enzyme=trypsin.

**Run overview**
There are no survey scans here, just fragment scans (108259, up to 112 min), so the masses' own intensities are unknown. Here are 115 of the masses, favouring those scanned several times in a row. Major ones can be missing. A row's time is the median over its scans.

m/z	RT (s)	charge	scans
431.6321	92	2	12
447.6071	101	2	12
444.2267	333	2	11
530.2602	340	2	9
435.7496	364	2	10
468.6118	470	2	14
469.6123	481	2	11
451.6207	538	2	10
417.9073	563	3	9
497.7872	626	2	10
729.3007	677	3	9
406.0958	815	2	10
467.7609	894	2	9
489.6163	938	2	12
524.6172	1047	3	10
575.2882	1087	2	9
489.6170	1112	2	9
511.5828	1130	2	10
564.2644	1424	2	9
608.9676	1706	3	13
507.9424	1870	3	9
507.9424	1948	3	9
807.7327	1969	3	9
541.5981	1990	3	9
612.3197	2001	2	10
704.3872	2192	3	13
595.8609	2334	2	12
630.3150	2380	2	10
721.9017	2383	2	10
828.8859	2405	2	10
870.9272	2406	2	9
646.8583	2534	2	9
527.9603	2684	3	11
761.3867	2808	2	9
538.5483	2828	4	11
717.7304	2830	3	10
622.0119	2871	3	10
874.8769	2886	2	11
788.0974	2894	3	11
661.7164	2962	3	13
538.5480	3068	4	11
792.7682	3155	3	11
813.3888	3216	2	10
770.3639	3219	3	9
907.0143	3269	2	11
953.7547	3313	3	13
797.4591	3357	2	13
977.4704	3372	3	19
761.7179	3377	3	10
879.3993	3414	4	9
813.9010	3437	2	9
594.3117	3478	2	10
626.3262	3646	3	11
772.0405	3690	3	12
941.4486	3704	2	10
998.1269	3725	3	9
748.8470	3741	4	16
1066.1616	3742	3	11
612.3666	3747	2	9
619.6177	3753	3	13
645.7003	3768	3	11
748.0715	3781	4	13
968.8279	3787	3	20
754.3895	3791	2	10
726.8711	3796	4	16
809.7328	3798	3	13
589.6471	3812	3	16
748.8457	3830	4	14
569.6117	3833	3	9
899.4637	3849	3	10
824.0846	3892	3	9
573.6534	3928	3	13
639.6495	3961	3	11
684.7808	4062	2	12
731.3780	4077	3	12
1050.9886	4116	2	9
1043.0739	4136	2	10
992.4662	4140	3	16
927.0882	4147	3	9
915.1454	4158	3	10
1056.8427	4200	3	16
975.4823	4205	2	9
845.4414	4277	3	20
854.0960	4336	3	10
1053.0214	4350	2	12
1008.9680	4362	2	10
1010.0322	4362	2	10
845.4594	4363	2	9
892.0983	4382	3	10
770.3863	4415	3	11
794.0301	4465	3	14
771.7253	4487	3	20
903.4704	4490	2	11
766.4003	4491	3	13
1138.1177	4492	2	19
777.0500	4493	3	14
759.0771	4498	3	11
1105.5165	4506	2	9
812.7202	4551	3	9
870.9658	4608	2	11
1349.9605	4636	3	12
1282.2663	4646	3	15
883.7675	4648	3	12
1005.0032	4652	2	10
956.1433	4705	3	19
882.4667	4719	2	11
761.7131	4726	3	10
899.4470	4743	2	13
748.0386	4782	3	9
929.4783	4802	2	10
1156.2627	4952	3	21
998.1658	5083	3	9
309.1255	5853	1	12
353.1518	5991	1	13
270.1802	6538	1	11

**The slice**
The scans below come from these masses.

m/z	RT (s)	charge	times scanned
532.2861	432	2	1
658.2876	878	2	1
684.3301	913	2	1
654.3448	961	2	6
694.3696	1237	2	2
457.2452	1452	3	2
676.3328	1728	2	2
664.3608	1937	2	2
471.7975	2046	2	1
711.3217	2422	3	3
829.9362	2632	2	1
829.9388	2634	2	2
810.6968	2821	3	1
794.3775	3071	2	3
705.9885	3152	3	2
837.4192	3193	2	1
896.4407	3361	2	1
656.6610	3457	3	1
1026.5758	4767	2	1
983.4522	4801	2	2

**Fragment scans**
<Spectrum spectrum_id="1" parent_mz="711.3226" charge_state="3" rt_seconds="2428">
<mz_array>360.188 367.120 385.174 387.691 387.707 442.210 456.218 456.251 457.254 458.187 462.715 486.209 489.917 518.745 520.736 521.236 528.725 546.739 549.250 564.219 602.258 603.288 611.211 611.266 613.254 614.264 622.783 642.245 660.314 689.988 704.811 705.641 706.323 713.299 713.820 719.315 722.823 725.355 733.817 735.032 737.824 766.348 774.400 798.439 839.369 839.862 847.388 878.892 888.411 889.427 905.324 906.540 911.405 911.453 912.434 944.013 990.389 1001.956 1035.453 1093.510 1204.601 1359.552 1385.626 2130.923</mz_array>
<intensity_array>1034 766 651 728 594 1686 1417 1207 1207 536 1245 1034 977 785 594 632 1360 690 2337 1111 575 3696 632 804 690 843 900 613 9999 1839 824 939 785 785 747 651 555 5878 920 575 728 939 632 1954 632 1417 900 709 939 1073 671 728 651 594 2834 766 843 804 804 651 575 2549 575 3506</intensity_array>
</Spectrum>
Potential peptides:
1) RGEIPDGWEGM(ox)DIGPETEK - very high
Ions assigned: 603.288 y_5, 660.314 y_6, 888.411 y_8, 1035.453 y_9, 546.739 y_10++, 611.266 y_11++, 456.251 b_4, 725.355 b_7, 911.453 b_8, 456.218 b_8++, 520.736 b_9++, 549.250 b_10++, 622.783 b_11++, 1359.552 b_12, 602.258 y_11-H2O++, 614.264 b_11-NH3++, 689.988 p-CH4SO+++, 705.641 p-NH3+++, 642.245 int(PDGWEG), 521.236 b_9++ isotope

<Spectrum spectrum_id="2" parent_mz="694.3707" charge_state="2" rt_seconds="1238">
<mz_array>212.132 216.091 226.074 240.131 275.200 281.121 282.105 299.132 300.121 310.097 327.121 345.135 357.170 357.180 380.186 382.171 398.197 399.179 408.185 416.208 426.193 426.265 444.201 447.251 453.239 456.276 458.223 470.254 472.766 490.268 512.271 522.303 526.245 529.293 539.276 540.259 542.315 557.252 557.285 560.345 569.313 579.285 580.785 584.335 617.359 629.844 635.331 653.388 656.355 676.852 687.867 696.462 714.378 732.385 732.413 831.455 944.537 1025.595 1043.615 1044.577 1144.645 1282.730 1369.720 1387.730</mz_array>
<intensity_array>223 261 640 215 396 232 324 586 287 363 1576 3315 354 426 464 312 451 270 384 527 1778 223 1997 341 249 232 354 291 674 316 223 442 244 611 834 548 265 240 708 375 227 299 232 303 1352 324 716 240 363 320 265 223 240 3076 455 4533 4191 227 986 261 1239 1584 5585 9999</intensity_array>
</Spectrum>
Potential peptides:
1) ENTVIVDGLGDKK - very high
Ions assigned: 275.200 y_2, 447.251 y_4, 560.345 y_5, 617.359 y_6, 732.385 y_7, 831.455 y_8, 944.537 y_9, 472.766 y_9++, 1043.615 y_10, 522.303 y_10++, 1144.645 y_11, 629.844 y_12++, 345.135 b_3, 444.201 b_4, 557.285 b_5, 656.355 b_6, 542.315 y_5-H2O, 714.378 y_7-H2O, 1025.595 y_10-H2O, 327.121 b_3-H2O, 426.193 b_4-H2O, 539.276 b_5-H2O, 540.259 b_5-NH3, 416.208 a_4, 529.293 a_5, 1387.730 p

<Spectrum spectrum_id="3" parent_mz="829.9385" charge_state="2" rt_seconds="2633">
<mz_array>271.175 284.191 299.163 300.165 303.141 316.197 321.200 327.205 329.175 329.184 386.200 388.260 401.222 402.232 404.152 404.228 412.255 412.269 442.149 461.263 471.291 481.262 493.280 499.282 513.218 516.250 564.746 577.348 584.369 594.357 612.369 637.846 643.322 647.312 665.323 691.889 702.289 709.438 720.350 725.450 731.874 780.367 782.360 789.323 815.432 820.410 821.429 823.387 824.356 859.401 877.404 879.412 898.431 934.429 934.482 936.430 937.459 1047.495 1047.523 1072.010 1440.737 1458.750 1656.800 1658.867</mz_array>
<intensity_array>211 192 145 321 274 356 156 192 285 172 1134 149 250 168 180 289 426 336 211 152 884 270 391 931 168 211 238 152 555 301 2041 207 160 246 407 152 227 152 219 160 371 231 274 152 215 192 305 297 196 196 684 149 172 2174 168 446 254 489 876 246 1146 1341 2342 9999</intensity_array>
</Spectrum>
Potential peptides:
1) SIQGLILGPDGDKMSK - very high
Ions assigned: 493.280 y_4, 665.323 y_6, 780.367 y_7, 877.404 y_8, 934.429 y_9, 1047.523 y_10, 1458.750 y_14, 329.184 b_3, 386.200 b_4, 499.282 b_5, 612.369 b_6, 725.450 b_7, 647.312 y_6-H2O, 859.401 y_8-H2O, 1440.737 y_14-H2O, 594.357 b_6-H2O, 471.291 a_5, 584.369 a_6, 821.429 p-NH3++, 1658.867 p, 412.255 int(IQGL)

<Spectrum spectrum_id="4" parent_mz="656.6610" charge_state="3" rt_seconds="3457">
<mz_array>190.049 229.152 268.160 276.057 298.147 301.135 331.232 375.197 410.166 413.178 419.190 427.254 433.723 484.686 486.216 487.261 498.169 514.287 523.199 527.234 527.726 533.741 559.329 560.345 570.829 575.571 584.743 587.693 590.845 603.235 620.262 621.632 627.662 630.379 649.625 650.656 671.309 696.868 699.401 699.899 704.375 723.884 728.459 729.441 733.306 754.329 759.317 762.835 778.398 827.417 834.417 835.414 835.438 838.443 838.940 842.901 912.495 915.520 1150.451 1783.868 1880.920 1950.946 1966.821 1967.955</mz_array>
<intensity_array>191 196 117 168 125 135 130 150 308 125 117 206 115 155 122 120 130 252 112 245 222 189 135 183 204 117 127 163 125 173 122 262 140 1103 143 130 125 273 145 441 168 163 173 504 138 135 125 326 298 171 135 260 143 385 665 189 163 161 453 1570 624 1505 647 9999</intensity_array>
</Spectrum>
Potential peptides:
1) SPNNYGKYEDAVAN(deam)ILAK - high
Ions assigned: 331.232 y_3, 630.379 y_6, 729.441 y_7, 915.520 y_9, 696.868 y_13++, 778.398 y_14++, 835.414 y_15++, 1783.868 y_16, 1880.920 y_17, 413.178 b_4, 527.234 b_9++, 584.743 b_10++, 620.262 b_11++, 762.835 b_14++, 1150.451 b_10-H2O, 754.329 b_14-NH3++, 650.656 p-H2O+++, 1967.955 p

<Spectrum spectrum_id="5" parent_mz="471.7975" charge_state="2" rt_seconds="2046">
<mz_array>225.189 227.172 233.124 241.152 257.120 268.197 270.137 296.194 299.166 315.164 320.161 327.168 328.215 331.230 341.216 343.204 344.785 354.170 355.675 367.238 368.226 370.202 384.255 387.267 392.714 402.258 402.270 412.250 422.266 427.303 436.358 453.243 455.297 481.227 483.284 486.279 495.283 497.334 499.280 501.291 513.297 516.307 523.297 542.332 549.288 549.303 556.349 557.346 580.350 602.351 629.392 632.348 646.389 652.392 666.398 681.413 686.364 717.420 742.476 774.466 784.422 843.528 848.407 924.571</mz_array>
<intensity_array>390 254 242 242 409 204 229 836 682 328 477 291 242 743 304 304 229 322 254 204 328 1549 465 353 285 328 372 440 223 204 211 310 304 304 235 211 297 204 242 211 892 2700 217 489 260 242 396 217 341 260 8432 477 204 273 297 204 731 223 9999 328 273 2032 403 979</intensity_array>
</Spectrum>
Potential peptides:
1) VTLINAAIK - very high
Ions assigned: 331.230 y_3, 402.270 y_4, 516.307 y_5, 629.392 y_6, 742.476 y_7, 843.528 y_8, 422.266 y_8++, 384.255 y_4-H2O, 499.280 y_5-NH3, 296.194 b_3-H2O, 227.172 int(LI), 257.120 int(NAA), 341.216 int(LIN), 412.250 int(LINA)

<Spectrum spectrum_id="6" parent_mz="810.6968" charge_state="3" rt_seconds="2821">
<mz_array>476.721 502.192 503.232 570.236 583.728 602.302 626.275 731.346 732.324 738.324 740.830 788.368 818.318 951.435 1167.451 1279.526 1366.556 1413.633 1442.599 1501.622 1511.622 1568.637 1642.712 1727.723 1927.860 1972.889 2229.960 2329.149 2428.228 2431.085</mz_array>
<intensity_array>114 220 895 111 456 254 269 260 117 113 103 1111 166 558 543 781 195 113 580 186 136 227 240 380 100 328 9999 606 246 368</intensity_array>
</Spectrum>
Potential peptides:
1) SIPC(cam)YGTTHADYIYGEVPC(cam)AR - high
Ions assigned: 503.232 y_4, 602.302 y_5, 731.346 y_6, 788.368 y_7, 951.435 y_8, 1413.633 y_12, 1972.889 y_17, 2229.960 y_19, 1366.556 b_12, 1642.712 b_14, 1927.860 b_17

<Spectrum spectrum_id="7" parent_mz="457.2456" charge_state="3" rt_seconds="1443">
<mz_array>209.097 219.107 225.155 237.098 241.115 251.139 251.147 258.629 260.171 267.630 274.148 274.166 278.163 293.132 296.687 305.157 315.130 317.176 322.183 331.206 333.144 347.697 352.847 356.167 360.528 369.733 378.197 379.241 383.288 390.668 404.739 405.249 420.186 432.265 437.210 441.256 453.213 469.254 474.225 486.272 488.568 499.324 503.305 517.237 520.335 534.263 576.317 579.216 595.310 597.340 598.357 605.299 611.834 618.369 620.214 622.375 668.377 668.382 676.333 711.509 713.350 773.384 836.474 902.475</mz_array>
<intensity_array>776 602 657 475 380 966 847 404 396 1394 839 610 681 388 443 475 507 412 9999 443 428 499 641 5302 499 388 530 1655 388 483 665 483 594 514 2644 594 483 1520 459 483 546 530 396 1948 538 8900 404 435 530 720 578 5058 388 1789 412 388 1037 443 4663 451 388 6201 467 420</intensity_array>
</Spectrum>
Potential peptides:
1) FAHLKPAAPDFR - very high
Ions assigned: 322.183 y_2, 437.210 y_3, 219.107 y_3++, 534.263 y_4, 267.630 y_4++, 605.299 y_5, 676.333 y_6, 773.384 y_7, 576.317 y_10++, 611.834 y_11++, 356.167 b_3, 469.254 b_4, 597.340 b_5, 347.697 b_6++, 836.474 b_8, 305.157 y_2-NH3, 420.186 y_3-NH3, 517.237 y_4-NH3, 258.629 y_4-H2O++, 378.197 y_7-H2O++, 441.256 a_4, 251.147 int(HL), 379.241 int(HLK)

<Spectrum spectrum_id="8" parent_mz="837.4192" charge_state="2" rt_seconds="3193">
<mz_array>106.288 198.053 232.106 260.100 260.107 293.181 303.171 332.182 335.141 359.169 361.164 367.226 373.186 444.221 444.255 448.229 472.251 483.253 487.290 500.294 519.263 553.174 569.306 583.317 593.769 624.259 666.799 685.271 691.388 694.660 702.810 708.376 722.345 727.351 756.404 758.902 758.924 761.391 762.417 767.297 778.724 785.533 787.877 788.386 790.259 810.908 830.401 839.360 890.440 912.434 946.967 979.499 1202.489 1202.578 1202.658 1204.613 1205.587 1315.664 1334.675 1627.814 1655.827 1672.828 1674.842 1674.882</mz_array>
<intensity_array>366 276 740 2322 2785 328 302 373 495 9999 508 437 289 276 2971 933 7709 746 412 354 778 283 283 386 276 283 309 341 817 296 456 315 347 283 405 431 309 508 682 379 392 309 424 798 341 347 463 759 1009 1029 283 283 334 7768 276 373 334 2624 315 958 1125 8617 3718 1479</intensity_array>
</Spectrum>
Potential peptides:
1) VC(cam)VIPTNEELAIC(cam)R - very high
Ions assigned: 335.141 y_2, 448.229 y_3, 519.263 y_4, 761.391 y_6, 890.440 y_7, 1202.578 y_10, 1315.664 y_11, 787.877 y_13++, 260.107 b_2, 359.169 b_3, 472.251 b_4, 569.306 b_5, 232.106 a_2, 373.186 int(C(cam)VI)

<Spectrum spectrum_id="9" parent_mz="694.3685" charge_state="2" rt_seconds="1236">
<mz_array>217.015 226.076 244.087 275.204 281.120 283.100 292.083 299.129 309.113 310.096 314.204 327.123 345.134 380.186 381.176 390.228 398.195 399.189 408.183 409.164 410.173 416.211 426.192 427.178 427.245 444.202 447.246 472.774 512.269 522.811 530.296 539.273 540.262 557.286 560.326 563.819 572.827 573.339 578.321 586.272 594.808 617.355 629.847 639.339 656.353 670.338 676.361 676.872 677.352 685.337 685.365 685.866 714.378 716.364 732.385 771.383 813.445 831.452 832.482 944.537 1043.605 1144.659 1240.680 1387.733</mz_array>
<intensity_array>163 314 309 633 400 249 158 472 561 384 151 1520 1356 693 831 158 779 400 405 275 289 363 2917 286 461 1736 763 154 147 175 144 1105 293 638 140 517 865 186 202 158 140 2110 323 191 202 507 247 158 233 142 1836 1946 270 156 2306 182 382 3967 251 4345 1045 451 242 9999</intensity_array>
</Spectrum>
The same precursor as scan 2 and at about the same time. Recurring here: that scan's y_6, y_7, y_8, y_9, y_9++, y_10, y_11 and y_12++.
Potential peptides:
1) ENTVIVDGLGDKK - very high
Ions assigned: 275.204 y_2, 390.228 y_3, 447.246 y_4, 560.326 y_5, 617.355 y_6, 732.385 y_7, 831.452 y_8, 944.537 y_9, 472.774 y_9++, 1043.605 y_10, 1144.659 y_11, 572.827 y_11++, 629.847 y_12++, 244.087 b_2, 345.134 b_3, 444.202 b_4, 557.286 b_5, 656.353 b_6, 771.383 b_7, 714.378 y_7-H2O, 813.445 y_8-H2O, 563.819 y_11-H2O++, 1240.680 y_12-H2O, 226.076 b_2-H2O, 327.123 b_3-H2O, 426.192 b_4-H2O, 427.178 b_4-NH3, 539.273 b_5-H2O, 540.262 b_5-NH3, 639.339 b_6-NH3, 416.211 a_4, 685.365 p-H2O++, 685.866 p-NH3++, 1387.733 p, 314.204 int(TVI)

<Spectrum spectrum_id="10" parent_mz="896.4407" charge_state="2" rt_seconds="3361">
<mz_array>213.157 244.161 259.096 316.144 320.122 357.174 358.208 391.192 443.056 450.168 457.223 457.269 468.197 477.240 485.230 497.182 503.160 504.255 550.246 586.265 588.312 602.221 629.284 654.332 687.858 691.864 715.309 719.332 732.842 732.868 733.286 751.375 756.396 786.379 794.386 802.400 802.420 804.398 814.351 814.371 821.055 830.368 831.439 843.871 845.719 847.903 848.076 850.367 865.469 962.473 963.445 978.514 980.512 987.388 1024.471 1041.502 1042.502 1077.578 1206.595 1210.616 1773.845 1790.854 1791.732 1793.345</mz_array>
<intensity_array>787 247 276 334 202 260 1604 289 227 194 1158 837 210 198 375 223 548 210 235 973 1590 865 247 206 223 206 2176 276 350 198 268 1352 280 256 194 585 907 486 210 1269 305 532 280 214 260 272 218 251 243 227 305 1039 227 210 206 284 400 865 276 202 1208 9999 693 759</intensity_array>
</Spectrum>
Potential peptides:
1) VIDEEEVNLYMVNPK - very high
Ions assigned: 244.161 y_2, 358.208 y_3, 457.269 y_4, 588.312 y_5, 751.375 y_6, 978.514 y_8, 1077.578 y_9, 1206.595 y_10, 732.868 y_12++, 213.157 b_2, 457.223 b_4, 586.265 b_5, 715.309 b_6, 814.371 b_7, 1041.502 b_9, 1024.471 b_9-NH3, 786.379 a_7, 391.192 int(NLY), 503.160 int(DEEE)

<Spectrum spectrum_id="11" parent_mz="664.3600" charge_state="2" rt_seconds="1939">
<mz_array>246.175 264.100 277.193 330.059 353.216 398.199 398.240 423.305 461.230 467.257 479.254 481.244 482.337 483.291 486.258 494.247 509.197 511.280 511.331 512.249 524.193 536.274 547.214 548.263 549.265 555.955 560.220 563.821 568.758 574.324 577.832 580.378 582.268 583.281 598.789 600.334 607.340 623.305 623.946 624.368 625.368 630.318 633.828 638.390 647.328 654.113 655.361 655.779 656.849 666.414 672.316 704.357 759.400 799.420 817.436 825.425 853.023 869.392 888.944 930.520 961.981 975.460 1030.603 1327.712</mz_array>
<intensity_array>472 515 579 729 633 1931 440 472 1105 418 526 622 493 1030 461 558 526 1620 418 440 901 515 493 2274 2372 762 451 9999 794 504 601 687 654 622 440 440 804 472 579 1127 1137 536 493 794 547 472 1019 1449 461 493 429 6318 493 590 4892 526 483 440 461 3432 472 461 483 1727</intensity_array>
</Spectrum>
Potential peptides:
1) NSPVILGVSEGAGK - very high
Ions assigned: 461.230 y_5, 548.263 y_6, 647.328 y_7, 704.357 y_8, 817.436 y_9, 930.520 y_10, 563.821 y_12++, 607.340 y_13++, 398.199 b_4, 511.280 b_5, 624.368 b_6, 630.318 y_7-NH3, 799.420 y_9-H2O, 483.291 a_5, 655.361 p-H2O++, 1327.712 p

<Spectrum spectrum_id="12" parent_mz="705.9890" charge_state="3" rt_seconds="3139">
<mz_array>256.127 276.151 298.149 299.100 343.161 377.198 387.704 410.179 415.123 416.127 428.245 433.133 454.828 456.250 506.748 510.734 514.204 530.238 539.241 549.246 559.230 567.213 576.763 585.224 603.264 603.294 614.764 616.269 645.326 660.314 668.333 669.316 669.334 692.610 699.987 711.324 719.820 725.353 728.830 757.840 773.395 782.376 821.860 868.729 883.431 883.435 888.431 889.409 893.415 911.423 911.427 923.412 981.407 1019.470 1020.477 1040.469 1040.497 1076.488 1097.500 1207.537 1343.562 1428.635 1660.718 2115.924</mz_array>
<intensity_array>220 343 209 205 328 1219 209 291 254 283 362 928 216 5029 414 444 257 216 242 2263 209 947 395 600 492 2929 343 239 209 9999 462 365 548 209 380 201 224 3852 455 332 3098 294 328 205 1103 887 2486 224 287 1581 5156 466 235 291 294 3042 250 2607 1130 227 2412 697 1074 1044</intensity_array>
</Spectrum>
Relative to scan 1, the neutral mass is about 16.00 Da lighter. The peaks in common include scan 1's b_4, b_7, b_10++, y_5, y_6 and y_8. Moved by the same mass, divided by the ion's charge: scan 1's b_12 to 1343.562, y_9 to 1019.470, y_11++ to 603.264.
Potential peptides:
1) RGEIPDGWEGMDIGPETEK - very high
Ions assigned: 276.151 y_2, 377.198 y_3, 603.294 y_5, 660.314 y_6, 773.395 y_7, 888.431 y_8, 1019.470 y_9, 1076.488 y_10, 603.264 y_11++, 1660.718 y_15, 456.250 b_4, 668.333 b_6, 725.353 b_7, 911.427 b_8, 1040.469 b_9, 1097.500 b_10, 549.246 b_10++, 614.764 b_11++, 1343.562 b_12, 728.830 b_13++, 530.238 y_10-NH3++, 821.860 y_15-H2O++, 893.415 b_8-H2O, 719.820 b_13-H2O++, 883.435 a_8, 699.987 p-H2O+++, 433.133 int(EGMD), 585.224 int(PDGWE), 1020.477 y_9 isotope

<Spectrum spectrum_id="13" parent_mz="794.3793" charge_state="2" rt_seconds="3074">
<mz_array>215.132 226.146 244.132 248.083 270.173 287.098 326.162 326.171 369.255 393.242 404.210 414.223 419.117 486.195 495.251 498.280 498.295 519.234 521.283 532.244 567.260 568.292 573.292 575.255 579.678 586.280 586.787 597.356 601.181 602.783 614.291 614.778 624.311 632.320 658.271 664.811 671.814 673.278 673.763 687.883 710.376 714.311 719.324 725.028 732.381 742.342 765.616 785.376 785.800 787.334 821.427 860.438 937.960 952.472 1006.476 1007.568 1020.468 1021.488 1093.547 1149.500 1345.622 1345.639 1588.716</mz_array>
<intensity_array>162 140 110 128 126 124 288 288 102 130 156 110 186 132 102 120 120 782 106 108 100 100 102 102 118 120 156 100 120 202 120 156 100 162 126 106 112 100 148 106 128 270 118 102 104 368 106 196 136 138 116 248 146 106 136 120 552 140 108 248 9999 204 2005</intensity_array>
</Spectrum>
Potential peptides:
1) ELPVEC(cam)EVLDAEGK - high
Ions assigned: 404.210 y_4, 519.234 y_5, 632.320 y_6, 860.438 y_8, 1020.468 y_9, 1149.500 y_10, 575.255 y_10++, 1345.639 y_12, 568.292 b_5, 664.811 y_12-NH3++, 785.376 p-H2O++

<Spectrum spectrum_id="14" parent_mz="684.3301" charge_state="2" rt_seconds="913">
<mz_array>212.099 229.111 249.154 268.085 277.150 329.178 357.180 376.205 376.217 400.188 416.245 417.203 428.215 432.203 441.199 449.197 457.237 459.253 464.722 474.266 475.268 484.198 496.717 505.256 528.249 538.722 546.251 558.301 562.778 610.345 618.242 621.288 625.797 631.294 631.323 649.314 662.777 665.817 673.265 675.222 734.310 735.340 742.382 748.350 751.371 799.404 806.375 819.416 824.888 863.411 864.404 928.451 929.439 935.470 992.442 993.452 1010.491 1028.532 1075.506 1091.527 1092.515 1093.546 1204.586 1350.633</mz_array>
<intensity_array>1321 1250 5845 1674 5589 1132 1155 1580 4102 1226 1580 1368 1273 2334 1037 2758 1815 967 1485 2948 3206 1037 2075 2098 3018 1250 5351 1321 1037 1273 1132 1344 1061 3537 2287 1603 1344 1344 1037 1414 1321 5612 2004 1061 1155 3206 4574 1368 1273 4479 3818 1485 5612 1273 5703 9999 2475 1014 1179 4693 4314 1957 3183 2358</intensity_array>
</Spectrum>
Potential peptides:
1) YIVEGANM(ox)PTTR - very high
Ions assigned: 474.266 y_4, 621.288 y_5, 735.340 y_6, 806.375 y_7, 863.411 y_8, 432.203 y_8++, 992.442 y_9, 496.717 y_9++, 1091.527 y_10, 546.251 y_10++, 1204.586 y_11, 277.150 b_2, 376.217 b_3, 505.256 b_4, 1092.515 b_10, 457.237 y_4-NH3, 742.382 y_7-CH4SO, 799.404 y_8-CH4SO, 464.722 y_9-CH4SO++, 249.154 a_2

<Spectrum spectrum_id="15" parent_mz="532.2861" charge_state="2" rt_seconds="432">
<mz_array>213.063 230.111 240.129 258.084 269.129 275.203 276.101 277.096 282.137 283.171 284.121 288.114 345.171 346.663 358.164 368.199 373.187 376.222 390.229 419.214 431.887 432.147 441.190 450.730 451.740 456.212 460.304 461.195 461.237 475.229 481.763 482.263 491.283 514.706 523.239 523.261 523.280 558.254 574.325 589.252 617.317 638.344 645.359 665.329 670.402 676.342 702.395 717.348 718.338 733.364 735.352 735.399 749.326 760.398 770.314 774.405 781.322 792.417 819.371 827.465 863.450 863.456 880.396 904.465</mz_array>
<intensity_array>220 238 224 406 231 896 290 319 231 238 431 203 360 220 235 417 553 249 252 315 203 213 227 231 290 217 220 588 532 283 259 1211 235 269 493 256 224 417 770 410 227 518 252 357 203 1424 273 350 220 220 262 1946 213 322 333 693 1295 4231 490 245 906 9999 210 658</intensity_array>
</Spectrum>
Potential peptides:
1) TVAGPFTDKK - very high
Ions assigned: 275.203 y_2, 390.229 y_3, 491.283 y_4, 638.344 y_5, 735.399 y_6, 368.199 y_6++, 792.417 y_7, 863.456 y_8, 481.763 y_9++, 774.405 y_7-H2O, 450.730 b_9-NH3++, 523.280 p-H2O++, 345.171 int(TDK), 461.195 int(PFTD)

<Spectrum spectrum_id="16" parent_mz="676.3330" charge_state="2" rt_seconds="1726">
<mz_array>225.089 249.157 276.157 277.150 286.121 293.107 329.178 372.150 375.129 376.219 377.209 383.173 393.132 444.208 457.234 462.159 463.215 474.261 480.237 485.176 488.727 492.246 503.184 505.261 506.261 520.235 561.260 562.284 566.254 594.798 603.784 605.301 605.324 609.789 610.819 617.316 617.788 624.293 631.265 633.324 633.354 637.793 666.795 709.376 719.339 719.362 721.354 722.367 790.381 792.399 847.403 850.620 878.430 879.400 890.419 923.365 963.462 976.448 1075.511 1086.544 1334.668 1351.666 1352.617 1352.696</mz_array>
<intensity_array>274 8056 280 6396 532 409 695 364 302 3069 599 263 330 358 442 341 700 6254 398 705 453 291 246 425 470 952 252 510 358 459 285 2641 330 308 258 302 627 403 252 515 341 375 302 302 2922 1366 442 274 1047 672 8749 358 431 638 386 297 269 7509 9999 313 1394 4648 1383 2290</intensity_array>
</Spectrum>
Against scan 14, this peptide measures about 15.99 Da lighter. The peaks in common include that scan's b_2, b_3, b_4 and y_4. Shifted by that mass: scan 14's y_5 to 605.301, y_6 to 719.339, y_7 to 790.381, y_8 to 847.403, y_9 to 976.448.
Potential peptides:
1) YIVEGANMPTTR - very high
Ions assigned: 377.209 y_3, 474.261 y_4, 605.301 y_5, 719.339 y_6, 790.381 y_7, 847.403 y_8, 976.448 y_9, 488.727 y_9++, 1075.511 y_10, 594.798 y_11++, 277.150 b_2, 376.219 b_3, 505.261 b_4, 562.284 b_5, 633.324 b_6, 457.234 y_4-NH3, 249.157 a_2, 605.324 a_6, 372.150 int(EGAN)

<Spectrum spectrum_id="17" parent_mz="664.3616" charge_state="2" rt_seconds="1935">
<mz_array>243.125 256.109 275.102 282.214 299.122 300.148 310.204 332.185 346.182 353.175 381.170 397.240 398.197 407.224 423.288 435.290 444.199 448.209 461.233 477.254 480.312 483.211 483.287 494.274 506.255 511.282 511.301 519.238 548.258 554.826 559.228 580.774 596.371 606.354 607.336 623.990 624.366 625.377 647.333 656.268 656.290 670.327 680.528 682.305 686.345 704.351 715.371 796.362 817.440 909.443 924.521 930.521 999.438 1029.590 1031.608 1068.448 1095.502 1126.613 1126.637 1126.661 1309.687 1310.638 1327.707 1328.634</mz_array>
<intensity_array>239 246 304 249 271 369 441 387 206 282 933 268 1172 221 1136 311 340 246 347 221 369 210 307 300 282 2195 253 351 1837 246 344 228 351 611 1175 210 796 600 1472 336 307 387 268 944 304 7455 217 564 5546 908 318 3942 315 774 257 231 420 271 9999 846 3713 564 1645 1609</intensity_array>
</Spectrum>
Same precursor as scan 11 and at about the same time. Recurring here: that scan's b_6, y_5, y_6, y_7, y_8, y_9, y_10 and y_13++.
Potential peptides:
1) NSPVILGVSEGAGK - very high
Ions assigned: 332.185 y_4, 461.233 y_5, 548.258 y_6, 647.333 y_7, 704.351 y_8, 817.440 y_9, 930.521 y_10, 1029.590 y_11, 1126.637 y_12, 607.336 y_13++, 398.197 b_4, 511.282 b_5, 624.366 b_6, 444.199 y_5-NH3, 686.345 y_8-H2O, 554.826 y_12-H2O++, 381.170 b_4-NH3, 606.354 b_6-H2O, 483.287 a_5, 596.371 a_6, 1327.707 p, 397.240 int(SPVI), 480.312 int(PVILG)

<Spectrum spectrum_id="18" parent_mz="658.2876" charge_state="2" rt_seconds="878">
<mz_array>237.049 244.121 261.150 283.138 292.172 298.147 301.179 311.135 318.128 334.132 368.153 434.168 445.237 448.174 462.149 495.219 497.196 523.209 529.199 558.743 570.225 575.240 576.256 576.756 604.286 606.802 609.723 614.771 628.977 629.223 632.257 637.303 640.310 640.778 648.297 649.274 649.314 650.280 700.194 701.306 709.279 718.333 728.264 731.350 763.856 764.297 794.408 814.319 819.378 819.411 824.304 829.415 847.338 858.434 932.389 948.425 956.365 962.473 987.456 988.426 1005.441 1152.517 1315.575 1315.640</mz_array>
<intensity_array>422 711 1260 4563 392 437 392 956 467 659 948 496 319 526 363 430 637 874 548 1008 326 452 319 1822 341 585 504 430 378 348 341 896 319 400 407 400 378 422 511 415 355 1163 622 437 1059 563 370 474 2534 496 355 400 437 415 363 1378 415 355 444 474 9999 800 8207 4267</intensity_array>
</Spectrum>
Potential peptides:
1) YFGETNEDVNK - very high
Ions assigned: 261.150 y_2, 604.286 y_5, 718.333 y_6, 819.378 y_7, 948.425 y_8, 1005.441 y_9, 1152.517 y_10, 576.756 y_10++, 311.135 b_2, 368.153 b_3, 497.196 b_4, 956.365 b_8, 701.306 y_6-NH3, 987.456 y_9-H2O, 988.426 y_9-NH3, 824.304 b_7-NH3, 283.138 a_2, 649.274 p-H2O++, 1315.575 p

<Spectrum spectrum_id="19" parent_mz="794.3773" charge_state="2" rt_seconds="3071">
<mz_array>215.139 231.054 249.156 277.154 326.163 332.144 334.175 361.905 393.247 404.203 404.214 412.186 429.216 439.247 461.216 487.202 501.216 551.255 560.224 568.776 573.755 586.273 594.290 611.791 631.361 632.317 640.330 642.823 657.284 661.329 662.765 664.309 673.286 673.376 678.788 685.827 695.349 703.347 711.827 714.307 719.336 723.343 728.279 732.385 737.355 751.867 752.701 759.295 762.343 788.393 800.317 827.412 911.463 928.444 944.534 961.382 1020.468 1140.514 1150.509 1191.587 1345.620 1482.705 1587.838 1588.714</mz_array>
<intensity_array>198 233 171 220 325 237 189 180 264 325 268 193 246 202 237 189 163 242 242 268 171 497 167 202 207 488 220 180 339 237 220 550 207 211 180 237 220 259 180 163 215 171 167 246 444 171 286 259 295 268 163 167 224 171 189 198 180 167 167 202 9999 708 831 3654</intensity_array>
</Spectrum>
Same precursor as scan 13 and at about the same time. The peaks in common include that scan's y_4, y_6, y_9 and y_12.
Potential peptides:
1) ELPVEC(cam)EVLDAEGK - high
Ions assigned: 404.214 y_4, 632.317 y_6, 1020.468 y_9, 1345.620 y_12, 439.247 b_4, 664.309 y_12-H2O++, 215.139 a_2, 714.307 int(PVEC(cam)EV)

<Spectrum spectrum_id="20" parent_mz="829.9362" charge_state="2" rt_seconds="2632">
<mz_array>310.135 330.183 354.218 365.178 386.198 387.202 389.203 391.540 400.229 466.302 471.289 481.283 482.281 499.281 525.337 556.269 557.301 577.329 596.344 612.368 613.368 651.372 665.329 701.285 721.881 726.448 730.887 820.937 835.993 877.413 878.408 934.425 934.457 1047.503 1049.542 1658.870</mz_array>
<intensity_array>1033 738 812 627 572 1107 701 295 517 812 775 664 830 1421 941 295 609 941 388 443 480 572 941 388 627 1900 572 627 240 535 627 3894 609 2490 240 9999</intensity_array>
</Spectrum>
The same precursor as scan 3 and at about the same time. The peaks in common include that scan's b_4, b_5, b_6, y_6, y_8, y_9 and y_10.
Potential peptides:
1) SIQGLILGPDGDKMSK - high
Ions assigned: 365.178 y_3, 665.329 y_6, 877.413 y_8, 934.425 y_9, 1047.503 y_10, 386.198 b_4, 499.281 b_5, 612.368 b_6, 481.283 b_5-H2O, 471.289 a_5, 820.937 p-H2O++, 1658.870 p

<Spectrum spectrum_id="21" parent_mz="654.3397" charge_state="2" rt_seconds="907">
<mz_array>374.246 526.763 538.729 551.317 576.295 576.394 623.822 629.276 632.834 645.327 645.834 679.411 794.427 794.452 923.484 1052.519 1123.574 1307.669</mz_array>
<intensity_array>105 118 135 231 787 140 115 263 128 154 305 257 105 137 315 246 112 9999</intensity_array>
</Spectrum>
Potential peptides:
1) GVVEEDKAYGLK - very high
Ions assigned: 551.317 y_5, 679.411 y_6, 794.452 y_7, 923.484 y_8, 1052.519 y_9, 526.763 y_9++, 576.295 y_10++, 629.276 b_6, 645.834 p-NH3++

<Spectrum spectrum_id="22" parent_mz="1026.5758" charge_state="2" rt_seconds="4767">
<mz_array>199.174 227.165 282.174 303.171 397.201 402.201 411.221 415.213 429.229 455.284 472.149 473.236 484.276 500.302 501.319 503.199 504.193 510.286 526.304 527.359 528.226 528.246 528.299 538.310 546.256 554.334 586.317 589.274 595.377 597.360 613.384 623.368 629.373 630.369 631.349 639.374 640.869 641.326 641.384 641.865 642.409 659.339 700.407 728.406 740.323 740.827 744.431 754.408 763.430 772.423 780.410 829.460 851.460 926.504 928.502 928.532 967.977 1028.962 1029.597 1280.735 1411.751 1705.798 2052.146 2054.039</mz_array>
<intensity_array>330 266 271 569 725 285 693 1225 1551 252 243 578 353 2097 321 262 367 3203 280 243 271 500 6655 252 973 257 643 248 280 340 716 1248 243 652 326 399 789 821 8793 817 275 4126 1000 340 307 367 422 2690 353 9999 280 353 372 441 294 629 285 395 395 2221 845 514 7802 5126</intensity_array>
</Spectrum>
Potential peptides:
1) IIDSVLMPGVVVEAGAVVQR - very high
Ions assigned: 501.319 y_4, 629.373 y_6, 700.407 y_7, 829.460 y_8, 928.532 y_9, 1280.735 y_13, 640.869 y_13++, 1411.751 y_14, 429.229 b_4, 528.299 b_5, 641.384 b_6, 772.423 b_7, 926.504 b_9, 411.221 b_4-H2O, 510.286 b_5-H2O, 623.368 b_6-H2O, 754.408 b_7-H2O, 851.460 b_8-H2O, 744.431 a_7, 2052.146 p

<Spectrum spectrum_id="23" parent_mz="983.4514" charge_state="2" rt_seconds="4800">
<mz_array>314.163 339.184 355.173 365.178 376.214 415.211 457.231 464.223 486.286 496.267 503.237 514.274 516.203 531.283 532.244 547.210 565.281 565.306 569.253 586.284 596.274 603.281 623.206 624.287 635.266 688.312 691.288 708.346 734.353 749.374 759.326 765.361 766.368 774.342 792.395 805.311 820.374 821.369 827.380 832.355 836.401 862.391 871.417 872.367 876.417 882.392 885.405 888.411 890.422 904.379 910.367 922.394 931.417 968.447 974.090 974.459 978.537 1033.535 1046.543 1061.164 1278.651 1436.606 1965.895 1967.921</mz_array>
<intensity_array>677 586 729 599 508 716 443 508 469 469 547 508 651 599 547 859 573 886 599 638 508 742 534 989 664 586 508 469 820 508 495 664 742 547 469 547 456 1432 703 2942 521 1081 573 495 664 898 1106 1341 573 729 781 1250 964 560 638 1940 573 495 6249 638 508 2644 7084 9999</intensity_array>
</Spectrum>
Potential peptides:
1) ELASLC(cam)DVFVNDAFGTAH - high
Ions assigned: 532.244 y_5, 603.281 y_6, 832.355 y_8, 931.417 y_9, 862.391 y_16++, 314.163 b_3, 514.274 b_5, 888.411 b_8, 774.342 y_14-H2O++, 496.267 b_5-H2O, 486.286 a_5, 974.459 p-H2O++, 1965.895 p

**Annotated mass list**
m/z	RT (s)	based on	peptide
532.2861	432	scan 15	TVAGPFTDKK
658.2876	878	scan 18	YFGETNEDVNK
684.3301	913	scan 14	YIVEGANM(ox)PTTR
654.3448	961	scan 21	GVVEEDKAYGLK
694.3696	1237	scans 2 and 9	ENTVIVDGLGDKK
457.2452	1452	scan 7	FAHLKPAAPDFR
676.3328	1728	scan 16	YIVEGANMPTTR
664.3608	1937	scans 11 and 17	NSPVILGVSEGAGK
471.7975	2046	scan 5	VTLINAAIK
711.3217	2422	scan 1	RGEIPDGWEGM(ox)DIGPETEK
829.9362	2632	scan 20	SIQGLILGPDGDKMSK
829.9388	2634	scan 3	SIQGLILGPDGDKMSK
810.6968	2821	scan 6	SIPC(cam)YGTTHADYIYGEVPC(cam)AR
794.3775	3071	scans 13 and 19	ELPVEC(cam)EVLDAEGK
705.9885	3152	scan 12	RGEIPDGWEGMDIGPETEK
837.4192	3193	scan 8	VC(cam)VIPTNEELAIC(cam)R
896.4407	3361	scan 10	VIDEEEVNLYMVNPK
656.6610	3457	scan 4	SPNNYGKYEDAVAN(deam)ILAK
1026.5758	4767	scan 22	IIDSVLMPGVVVEAGAVVQR
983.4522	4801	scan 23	ELASLC(cam)DVFVNDAFGTAH